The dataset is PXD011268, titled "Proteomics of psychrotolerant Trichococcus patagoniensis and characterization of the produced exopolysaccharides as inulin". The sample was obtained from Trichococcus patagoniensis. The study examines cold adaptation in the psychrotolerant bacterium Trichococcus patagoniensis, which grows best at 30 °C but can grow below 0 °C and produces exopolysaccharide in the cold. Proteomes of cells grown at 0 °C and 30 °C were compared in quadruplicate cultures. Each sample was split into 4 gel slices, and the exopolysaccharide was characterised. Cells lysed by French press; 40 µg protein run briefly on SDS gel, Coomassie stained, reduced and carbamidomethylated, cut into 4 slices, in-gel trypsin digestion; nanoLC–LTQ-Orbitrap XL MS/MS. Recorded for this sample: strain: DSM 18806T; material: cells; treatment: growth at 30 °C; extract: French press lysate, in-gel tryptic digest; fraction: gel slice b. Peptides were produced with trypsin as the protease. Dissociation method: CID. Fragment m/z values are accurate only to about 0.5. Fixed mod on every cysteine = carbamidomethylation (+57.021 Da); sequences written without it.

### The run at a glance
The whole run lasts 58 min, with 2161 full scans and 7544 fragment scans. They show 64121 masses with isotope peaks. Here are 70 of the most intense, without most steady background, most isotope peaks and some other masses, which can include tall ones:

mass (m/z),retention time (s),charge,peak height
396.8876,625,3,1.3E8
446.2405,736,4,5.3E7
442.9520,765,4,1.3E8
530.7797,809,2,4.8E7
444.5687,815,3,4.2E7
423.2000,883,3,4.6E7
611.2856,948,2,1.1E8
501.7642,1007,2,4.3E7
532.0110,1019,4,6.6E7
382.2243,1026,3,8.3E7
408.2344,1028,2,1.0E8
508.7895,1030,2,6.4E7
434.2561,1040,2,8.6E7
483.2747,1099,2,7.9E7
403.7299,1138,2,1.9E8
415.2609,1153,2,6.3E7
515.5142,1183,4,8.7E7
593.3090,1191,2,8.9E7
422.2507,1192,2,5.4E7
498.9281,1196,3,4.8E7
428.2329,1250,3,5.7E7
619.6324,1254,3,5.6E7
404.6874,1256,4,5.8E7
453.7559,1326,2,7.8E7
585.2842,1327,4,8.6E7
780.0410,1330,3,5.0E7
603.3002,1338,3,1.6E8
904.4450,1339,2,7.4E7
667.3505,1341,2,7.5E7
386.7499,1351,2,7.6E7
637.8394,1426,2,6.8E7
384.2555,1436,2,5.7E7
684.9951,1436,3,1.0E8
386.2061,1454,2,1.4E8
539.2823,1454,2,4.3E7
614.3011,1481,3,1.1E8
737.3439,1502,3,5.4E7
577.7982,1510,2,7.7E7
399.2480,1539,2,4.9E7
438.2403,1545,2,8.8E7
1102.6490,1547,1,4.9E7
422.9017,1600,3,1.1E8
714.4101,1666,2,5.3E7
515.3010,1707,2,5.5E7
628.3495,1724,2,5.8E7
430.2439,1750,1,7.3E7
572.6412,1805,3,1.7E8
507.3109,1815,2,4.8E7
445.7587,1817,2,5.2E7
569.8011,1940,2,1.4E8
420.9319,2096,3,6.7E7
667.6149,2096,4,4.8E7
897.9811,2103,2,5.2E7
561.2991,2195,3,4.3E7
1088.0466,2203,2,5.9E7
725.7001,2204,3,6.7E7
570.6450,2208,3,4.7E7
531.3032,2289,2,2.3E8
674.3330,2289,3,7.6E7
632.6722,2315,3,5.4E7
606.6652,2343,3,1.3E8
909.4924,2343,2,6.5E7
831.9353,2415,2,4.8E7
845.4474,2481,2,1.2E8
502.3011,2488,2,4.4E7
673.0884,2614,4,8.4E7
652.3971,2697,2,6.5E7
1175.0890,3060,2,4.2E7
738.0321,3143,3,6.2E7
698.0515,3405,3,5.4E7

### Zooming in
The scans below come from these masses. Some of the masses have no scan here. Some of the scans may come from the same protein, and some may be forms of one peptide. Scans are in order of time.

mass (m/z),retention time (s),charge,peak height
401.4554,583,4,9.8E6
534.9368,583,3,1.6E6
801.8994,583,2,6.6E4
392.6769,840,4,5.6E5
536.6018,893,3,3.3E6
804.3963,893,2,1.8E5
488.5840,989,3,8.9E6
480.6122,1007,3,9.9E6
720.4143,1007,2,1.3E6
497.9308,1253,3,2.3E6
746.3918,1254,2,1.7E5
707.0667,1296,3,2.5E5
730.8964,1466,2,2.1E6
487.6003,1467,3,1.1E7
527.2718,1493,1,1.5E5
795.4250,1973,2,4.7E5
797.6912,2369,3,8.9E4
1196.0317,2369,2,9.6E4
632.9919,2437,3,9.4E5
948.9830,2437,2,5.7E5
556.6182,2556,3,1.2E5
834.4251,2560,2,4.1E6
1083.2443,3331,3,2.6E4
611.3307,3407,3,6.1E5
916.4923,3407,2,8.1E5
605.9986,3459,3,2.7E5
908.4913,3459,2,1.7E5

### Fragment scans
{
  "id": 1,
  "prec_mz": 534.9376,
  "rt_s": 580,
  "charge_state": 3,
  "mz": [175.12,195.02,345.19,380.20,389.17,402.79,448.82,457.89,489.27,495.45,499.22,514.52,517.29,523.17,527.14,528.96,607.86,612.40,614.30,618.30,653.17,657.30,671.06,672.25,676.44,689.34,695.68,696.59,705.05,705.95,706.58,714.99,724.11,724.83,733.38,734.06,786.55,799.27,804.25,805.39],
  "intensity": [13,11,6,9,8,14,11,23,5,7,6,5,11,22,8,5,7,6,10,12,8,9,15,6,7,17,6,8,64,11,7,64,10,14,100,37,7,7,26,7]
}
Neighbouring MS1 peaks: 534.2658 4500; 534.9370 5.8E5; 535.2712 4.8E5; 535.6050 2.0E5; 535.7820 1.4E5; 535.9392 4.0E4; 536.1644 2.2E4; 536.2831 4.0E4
Peptide: HGGGAFSGKDATKVDR - 99%
Labelled peaks:
  175.12 y1
  195.02 b2
  345.19 y6++
  380.20 b5
  389.17 y3
  402.79 y7++ or y11-H2O+++
  448.82 b10-H2O++
  457.89 b10++ or y8-H2O++
  495.45 y9++
  517.29 y4
  527.14 b6
  528.96 parent-H2O+++
  607.86 b13++
  612.40 y11++
  614.30 b7
  618.30 y5
  657.30 b14++
  676.44 y13++
  689.34 y6
  705.05 y14++
  714.99 b15++
  724.83 y15-NH3++ or y15-H2O++
  733.38 y15++
  799.27 b9
  804.25 y7
  805.39 y7 iso1

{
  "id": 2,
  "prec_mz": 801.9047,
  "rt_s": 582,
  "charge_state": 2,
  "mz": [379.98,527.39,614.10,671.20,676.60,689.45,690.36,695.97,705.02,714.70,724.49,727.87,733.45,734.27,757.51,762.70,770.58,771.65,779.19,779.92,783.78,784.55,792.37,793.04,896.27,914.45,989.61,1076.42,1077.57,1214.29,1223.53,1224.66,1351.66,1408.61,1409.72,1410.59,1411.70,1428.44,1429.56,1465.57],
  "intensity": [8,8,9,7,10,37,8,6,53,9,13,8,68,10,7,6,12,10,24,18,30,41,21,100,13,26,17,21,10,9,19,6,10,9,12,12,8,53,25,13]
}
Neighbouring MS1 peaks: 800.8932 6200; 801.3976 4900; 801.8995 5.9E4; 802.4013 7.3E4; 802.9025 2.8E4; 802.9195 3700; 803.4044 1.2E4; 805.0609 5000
The same neutral mass as scan 1, at another charge and at about the same time. The peaks in common include scan 1's b5, b6, b7, b15++, y6, y13++, y14++ and y15++.
Peptide: HGGGAFSGKDATKVDR - 99%
Labelled peaks:
  379.98 b5
  527.39 b6
  614.10 b7
  671.20 b8
  676.60 y13++
  689.45 y6
  690.36 y6 iso1
  695.97 y14-H2O++
  705.02 y14++
  714.70 b15++
  724.49 y15-H2O++
  733.45 y15++
  793.04 parent-H2O++
  896.27 b10-H2O
  914.45 b10
  989.61 y9
  1076.42 y10
  1077.57 y10 iso1
  1214.29 b13
  1223.53 y11
  1224.66 y11 iso1
  1351.66 y13
  1408.61 y14
  1428.44 b15
  1429.56 b15 iso1
  1465.57 y15

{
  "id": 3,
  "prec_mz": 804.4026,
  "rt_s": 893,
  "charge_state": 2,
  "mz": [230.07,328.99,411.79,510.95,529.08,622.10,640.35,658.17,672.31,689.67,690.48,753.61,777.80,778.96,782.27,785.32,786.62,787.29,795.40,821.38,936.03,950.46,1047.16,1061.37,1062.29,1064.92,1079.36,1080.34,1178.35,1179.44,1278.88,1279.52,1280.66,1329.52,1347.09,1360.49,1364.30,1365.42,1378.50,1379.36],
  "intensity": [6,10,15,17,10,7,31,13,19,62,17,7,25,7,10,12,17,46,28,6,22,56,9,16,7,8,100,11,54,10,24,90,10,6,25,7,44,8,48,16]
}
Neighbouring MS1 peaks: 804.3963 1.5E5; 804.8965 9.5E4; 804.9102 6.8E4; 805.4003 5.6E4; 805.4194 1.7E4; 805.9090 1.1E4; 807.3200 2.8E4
Peptide: TQVTVEYDENGKPK - 99%
Labelled peaks:
  230.07 b2
  328.99 b3
  529.08 b5
  640.35 y11++ or b6-H2O
  658.17 b6
  672.31 y6
  689.67 y12++
  753.61 y13++
  787.29 y7
  795.40 parent-H2O++
  821.38 b7
  950.46 y8
  1047.16 b9-H2O
  1061.37 y9-H2O
  1079.36 y9
  1080.34 y9 iso1
  1178.35 y10
  1279.52 y11
  1280.66 y11 iso1
  1360.49 y12-H2O
  1364.30 b12
  1365.42 b12 iso1
  1378.50 y12
  1379.36 y12 iso1

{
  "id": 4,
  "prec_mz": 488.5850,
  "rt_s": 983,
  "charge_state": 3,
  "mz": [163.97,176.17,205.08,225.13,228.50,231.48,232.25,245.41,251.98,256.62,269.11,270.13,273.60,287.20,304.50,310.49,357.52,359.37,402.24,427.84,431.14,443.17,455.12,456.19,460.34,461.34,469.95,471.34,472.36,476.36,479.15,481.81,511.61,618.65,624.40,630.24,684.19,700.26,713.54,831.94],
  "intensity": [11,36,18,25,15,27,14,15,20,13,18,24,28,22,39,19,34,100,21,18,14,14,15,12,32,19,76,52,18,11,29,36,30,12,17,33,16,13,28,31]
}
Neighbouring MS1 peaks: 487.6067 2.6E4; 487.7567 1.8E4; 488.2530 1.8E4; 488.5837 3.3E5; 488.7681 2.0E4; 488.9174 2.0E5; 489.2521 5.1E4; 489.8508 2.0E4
Peptide: none found

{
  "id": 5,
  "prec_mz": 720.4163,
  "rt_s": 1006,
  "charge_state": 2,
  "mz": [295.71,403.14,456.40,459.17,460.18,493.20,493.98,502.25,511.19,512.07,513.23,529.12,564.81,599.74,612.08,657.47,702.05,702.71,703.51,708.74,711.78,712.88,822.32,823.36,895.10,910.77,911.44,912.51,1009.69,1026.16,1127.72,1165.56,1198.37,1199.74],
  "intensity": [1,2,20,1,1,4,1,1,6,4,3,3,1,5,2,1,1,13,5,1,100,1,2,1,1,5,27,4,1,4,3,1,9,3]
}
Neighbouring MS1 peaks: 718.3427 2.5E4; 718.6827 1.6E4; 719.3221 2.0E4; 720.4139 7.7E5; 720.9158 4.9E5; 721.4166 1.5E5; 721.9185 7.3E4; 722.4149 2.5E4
Peptide: QLATDPNVVVQKK - 99%
Labelled peaks:
  403.14 y3
  456.40 y8++
  502.25 y4
  511.19 b5-H2O
  529.12 b5
  599.74 y11++
  711.78 parent-H2O++
  822.32 b8-NH3
  823.36 b8-NH3 iso1
  911.44 y8
  912.51 y8 iso1
  1127.72 y10
  1165.56 b11
  1198.37 y11

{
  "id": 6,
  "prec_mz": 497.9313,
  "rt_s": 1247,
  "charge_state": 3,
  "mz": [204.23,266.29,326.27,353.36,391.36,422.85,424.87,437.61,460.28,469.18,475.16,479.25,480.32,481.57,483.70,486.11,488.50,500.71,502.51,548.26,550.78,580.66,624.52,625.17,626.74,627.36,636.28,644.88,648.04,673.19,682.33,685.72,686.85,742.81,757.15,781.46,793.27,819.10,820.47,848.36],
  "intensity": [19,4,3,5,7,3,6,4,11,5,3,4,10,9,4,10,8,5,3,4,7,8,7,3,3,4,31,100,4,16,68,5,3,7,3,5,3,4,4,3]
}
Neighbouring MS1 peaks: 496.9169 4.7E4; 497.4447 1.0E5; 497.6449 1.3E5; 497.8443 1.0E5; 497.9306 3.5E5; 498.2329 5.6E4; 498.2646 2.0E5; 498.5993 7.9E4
Peptide: KDGTLEYLRPDGK - 90%
Labelled peaks:
  204.23 y2
  424.87 y7++
  480.32 y8-H2O++
  636.28 b11-H2O++ or b11-NH3++
  644.88 b11++
  673.19 b12++ or y12-H2O++
  682.33 y12++
  848.36 y7

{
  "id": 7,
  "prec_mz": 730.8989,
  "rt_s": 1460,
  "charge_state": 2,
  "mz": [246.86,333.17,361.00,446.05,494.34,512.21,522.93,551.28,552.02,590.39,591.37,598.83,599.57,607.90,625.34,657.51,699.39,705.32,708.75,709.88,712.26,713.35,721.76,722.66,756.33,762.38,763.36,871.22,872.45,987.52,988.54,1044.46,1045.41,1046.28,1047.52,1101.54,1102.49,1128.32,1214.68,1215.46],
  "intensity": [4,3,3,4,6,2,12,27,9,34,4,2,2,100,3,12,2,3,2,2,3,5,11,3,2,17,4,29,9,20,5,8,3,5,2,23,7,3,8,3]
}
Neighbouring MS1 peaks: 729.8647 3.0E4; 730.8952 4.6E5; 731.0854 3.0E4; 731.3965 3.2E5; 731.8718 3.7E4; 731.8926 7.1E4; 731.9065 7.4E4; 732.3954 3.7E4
Peptide: FVIGGPKGDSGLTGR - 99%
Labelled peaks:
  333.17 y3
  494.34 y10++
  522.93 y11++
  551.28 y12++
  590.39 y6
  591.37 y6 iso1
  598.83 y13-H2O++
  607.90 y13++
  657.51 y14++
  699.39 b7
  705.32 y7
  721.76 parent-H2O++
  756.33 b8
  762.38 y8
  763.36 y8 iso1
  871.22 b9
  987.52 y10
  988.54 y10 iso1
  1044.46 y11
  1045.41 y11 iso1
  1101.54 y12
  1102.49 y12 iso1
  1214.68 y13

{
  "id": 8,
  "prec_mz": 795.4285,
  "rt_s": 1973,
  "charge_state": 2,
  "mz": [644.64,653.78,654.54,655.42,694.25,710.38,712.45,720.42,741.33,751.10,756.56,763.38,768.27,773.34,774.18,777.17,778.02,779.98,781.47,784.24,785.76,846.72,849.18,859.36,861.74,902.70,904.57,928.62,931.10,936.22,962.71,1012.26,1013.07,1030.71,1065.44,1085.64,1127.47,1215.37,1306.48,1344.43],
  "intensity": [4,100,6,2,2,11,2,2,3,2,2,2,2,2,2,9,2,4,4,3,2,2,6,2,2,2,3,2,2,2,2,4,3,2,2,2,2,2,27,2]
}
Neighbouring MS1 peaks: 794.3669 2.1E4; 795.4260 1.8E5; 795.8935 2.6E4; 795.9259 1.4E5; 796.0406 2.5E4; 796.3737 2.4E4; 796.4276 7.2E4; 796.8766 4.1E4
Peptide: GIIPGSSEPITYEVK - 90%
Labelled peaks:
  653.78 y12++
  710.38 y13++
  741.33 b8
  849.18 y7
  1065.44 y9
  1306.48 y12

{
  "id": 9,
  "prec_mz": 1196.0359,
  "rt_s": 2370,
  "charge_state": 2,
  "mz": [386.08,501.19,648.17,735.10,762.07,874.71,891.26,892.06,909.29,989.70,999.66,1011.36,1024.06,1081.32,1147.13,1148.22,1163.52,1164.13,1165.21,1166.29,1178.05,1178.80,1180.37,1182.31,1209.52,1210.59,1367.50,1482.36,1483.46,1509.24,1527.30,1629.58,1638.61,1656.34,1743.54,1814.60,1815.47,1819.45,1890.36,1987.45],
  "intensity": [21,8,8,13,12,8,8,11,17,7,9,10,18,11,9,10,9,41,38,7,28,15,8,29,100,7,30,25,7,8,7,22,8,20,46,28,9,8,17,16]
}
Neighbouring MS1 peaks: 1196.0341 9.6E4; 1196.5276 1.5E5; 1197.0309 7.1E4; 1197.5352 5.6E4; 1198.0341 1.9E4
Peptide: NDYALANFDGTPTFEYADPNR - 99%
Labelled peaks:
  386.08 y3
  501.19 y4
  648.17 b6
  735.10 y6
  762.07 b7
  891.26 b8-H2O
  892.06 b8-NH3
  909.29 b8
  999.66 y18++
  1011.36 y8
  1024.06 b9
  1081.32 b10
  1164.13 b11-H2O
  1182.31 b11
  1209.52 y10
  1210.59 y10 iso1
  1367.50 y12
  1482.36 y13
  1483.46 y13 iso1
  1509.24 b14-H2O
  1527.30 b14
  1629.58 y14
  1638.61 b15-H2O
  1656.34 b15
  1743.54 y15
  1814.60 y16
  1815.47 y16 iso1
  1819.45 b16
  1987.45 b18-H2O

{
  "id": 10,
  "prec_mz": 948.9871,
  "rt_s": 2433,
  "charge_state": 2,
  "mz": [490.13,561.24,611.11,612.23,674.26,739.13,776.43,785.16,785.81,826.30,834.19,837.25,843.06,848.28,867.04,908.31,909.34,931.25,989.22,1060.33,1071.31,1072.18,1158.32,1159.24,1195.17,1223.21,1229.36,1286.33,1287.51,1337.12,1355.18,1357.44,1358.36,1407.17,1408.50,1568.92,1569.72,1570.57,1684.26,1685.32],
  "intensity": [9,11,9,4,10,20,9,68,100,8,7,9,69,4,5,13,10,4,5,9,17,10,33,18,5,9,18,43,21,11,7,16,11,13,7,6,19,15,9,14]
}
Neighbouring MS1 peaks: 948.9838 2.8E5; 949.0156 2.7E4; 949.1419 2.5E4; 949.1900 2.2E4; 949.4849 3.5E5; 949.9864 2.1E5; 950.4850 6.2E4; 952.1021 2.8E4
Peptide: LVDPDAGASYAYLAETIK - 99%
Labelled peaks:
  490.13 y4
  561.24 y5
  611.11 b6
  612.23 b6 iso1
  674.26 y6
  739.13 b8
  776.43 y15-H2O++
  785.81 y15++
  826.30 b9
  837.25 y7
  843.06 y16++
  908.31 y8
  989.22 b10
  1060.33 b11
  1071.31 y9
  1072.18 y9 iso1
  1158.32 y10
  1159.24 y10 iso1
  1195.17 a12
  1223.21 b12
  1229.36 y11
  1286.33 y12
  1287.51 y12 iso1
  1357.44 y13
  1358.36 y13 iso1
  1569.72 y15
  1570.57 y15 iso1

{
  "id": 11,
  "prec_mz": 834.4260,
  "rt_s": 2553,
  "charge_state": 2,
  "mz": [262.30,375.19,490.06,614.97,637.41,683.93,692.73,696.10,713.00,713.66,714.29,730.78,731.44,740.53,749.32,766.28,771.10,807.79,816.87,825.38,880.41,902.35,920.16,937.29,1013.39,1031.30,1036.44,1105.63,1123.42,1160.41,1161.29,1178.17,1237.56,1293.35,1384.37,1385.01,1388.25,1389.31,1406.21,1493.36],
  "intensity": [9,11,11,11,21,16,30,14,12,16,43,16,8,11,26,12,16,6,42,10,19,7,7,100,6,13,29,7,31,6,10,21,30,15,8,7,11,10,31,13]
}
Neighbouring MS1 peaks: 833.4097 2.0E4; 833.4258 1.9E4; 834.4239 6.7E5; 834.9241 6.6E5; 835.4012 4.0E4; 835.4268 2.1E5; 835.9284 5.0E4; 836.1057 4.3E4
Peptide: GIIFNSVGNEFDLSR - 99%
Labelled peaks:
  262.30 y2
  375.19 y3
  490.06 y4
  637.41 y5
  683.93 y12-H2O++
  692.73 y12++
  714.29 b7-NH3
  731.44 b7
  749.32 y13++ or y6-NH3
  766.28 y6
  825.38 parent-H2O++
  880.41 y7
  902.35 b9
  920.16 y8-NH3
  937.29 y8
  1013.39 b10-H2O
  1031.30 b10
  1036.44 y9
  1105.63 y10-H2O
  1123.42 y10
  1160.41 b11-H2O
  1161.29 b11-NH3
  1237.56 y11
  1293.35 b12
  1384.37 y12
  1493.36 b14

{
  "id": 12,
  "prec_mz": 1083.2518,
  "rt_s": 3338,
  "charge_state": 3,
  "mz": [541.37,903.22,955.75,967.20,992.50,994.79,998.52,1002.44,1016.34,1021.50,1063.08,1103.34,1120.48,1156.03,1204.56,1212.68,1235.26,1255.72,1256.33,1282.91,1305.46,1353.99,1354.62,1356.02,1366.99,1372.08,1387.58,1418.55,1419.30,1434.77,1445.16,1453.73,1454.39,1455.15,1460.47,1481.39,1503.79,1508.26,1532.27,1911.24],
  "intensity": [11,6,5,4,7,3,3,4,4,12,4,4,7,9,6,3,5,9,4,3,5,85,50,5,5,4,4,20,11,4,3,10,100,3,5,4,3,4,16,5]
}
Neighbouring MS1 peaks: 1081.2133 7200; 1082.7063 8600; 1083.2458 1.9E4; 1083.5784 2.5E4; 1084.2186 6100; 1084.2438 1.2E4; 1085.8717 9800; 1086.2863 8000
Peptide: AIGVAEPVSIAIDTFGTSEYPEATLIEAVRK - 90%
Labelled peaks:
  541.37 b6
  903.22 y25+++
  1002.44 b20-H2O++
  1120.48 y20++
  1156.03 y21++
  1212.68 y22++
  1255.72 y23++
  1353.99 y25++
  1418.55 y26++
  1445.16 y27-H2O++
  1454.39 y27++
  1503.79 y28++
  1532.27 y29++

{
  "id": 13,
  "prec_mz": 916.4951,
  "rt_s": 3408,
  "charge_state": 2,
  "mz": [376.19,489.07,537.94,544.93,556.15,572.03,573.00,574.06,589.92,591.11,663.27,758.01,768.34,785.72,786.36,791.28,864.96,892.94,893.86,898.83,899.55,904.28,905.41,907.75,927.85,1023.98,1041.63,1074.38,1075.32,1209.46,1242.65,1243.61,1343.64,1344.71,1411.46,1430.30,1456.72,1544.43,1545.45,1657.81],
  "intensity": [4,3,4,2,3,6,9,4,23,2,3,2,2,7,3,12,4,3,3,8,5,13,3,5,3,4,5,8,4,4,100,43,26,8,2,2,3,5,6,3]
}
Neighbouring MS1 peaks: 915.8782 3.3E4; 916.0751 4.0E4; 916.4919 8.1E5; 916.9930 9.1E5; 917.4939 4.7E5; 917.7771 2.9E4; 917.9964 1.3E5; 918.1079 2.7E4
Peptide: NFNLTPAGIIQM[Oxidation]LDLR - 99%
Labelled peaks:
  376.19 b3
  489.07 b4
  537.94 y9++
  572.03 b5-H2O
  573.00 b5-NH3
  574.06 b5-NH3 iso1
  589.92 b5
  591.11 b5 iso1
  663.27 y5
  785.72 y14++
  791.28 y6
  904.28 y7
  905.41 y7 iso1
  1041.63 b10
  1074.38 y9
  1075.32 y9 iso1
  1242.65 y11
  1243.61 y11 iso1
  1343.64 y12
  1344.71 y12 iso1
  1411.46 b13-H2O
  1456.72 y13
  1657.81 b15

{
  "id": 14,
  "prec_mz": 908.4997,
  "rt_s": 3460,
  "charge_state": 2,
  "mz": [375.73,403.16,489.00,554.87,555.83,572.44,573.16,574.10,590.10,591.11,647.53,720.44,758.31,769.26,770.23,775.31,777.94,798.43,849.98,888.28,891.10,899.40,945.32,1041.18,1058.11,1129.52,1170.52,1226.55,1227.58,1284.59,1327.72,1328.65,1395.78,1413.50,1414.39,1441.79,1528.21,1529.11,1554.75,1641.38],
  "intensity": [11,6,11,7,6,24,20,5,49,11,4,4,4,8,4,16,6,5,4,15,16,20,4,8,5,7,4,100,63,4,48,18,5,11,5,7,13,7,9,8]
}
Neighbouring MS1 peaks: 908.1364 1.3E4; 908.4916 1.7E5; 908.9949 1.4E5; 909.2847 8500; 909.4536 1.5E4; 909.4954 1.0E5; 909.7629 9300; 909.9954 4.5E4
Against scan 13, the neutral mass is about 15.99 Da lighter. The peaks in common include scan 13's b3, b4, b5 and b10. Shifted by that mass, divided by the ion's charge: that scan's y6 to 775.31, y7 to 888.28, y11 to 1226.55, y12 to 1327.72, y14++ to 777.94.
Peptide: NFNLTPAGIIQMLDLR - 99%
Labelled peaks:
  375.73 b3
  403.16 y3
  489.00 b4
  573.16 b5-NH3
  574.10 b5-NH3 iso1
  590.10 b5
  591.11 b5 iso1
  769.26 y14-H2O++ or y14-NH3++
  775.31 y6
  777.94 y14++
  888.28 y7
  899.40 parent-H2O++
  1041.18 b10
  1129.52 y10
  1226.55 y11
  1227.58 y11 iso1
  1327.72 y12
  1328.65 y12 iso1
  1395.78 b13-H2O
  1413.50 b13
  1414.39 b13 iso1
  1554.75 y14

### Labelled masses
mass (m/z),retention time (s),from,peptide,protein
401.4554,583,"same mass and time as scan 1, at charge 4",HGGGAFSGKDATKVDR,metK
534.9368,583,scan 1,HGGGAFSGKDATKVDR,metK
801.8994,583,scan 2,HGGGAFSGKDATKVDR,metK
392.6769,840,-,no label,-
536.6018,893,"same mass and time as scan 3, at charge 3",TQVTVEYDENGKPK,metK
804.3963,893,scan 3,TQVTVEYDENGKPK,metK
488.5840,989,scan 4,no label,-
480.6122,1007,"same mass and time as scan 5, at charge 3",QLATDPNVVVQKK,Peptide/nickel transport system substrate-binding protein/oligopeptide transport system substrate-binding protein (A0A2T5IKX0)
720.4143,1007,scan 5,QLATDPNVVVQKK,Peptide/nickel transport system substrate-binding protein/oligopeptide transport system substrate-binding protein (A0A2T5IKX0)
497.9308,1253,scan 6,KDGTLEYLRPDGK,metK
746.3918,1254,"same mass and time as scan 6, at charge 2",KDGTLEYLRPDGK,metK
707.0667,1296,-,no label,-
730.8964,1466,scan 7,FVIGGPKGDSGLTGR,metK
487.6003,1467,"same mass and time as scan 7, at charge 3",FVIGGPKGDSGLTGR,metK
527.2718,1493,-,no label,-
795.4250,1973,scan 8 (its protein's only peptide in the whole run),GIIPGSSEPITYEVK,Zinc metalloprotease (A0A2T5IK96) (rests on one peptide)
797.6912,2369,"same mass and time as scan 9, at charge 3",NDYALANFDGTPTFEYADPNR,glgB
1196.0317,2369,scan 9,NDYALANFDGTPTFEYADPNR,glgB
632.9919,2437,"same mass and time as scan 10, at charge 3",LVDPDAGASYAYLAETIK,Peptide/nickel transport system substrate-binding protein/oligopeptide transport system substrate-binding protein (A0A2T5IKX0)
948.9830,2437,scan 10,LVDPDAGASYAYLAETIK,Peptide/nickel transport system substrate-binding protein/oligopeptide transport system substrate-binding protein (A0A2T5IKX0)
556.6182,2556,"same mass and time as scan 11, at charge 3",GIIFNSVGNEFDLSR,Peptide/nickel transport system substrate-binding protein/oligopeptide transport system substrate-binding protein (A0A2T5IKX0)
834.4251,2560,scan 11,GIIFNSVGNEFDLSR,Peptide/nickel transport system substrate-binding protein/oligopeptide transport system substrate-binding protein (A0A2T5IKX0)
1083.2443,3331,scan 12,AIGVAEPVSIAIDTFGTSEYPEATLIEAVRK,metK
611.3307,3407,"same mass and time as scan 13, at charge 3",NFNLTPAGIIQM[Oxidation]LDLR,metK
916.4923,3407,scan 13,NFNLTPAGIIQM[Oxidation]LDLR,metK
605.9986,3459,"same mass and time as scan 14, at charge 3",NFNLTPAGIIQMLDLR,metK
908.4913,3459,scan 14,NFNLTPAGIIQMLDLR,metK

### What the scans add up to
- Scans 1, 2, 3, 6, 7, 12, 13 and 14: 6 peptides of S-adenosylmethionine synthase (metK, A0A2T5IKM0). These scans cover residues 164-190, 242-256, 269-284 and 313-359 of its 398 residues.
- Scans 5, 10 and 11: 3 peptides of Peptide/nickel transport system substrate-binding protein/oligopeptide transport system substrate-binding protein (C8U37_10839, A0A2T5IKX0). These scans cover residues 130-147, 283-295 and 530-544 of its 549 residues.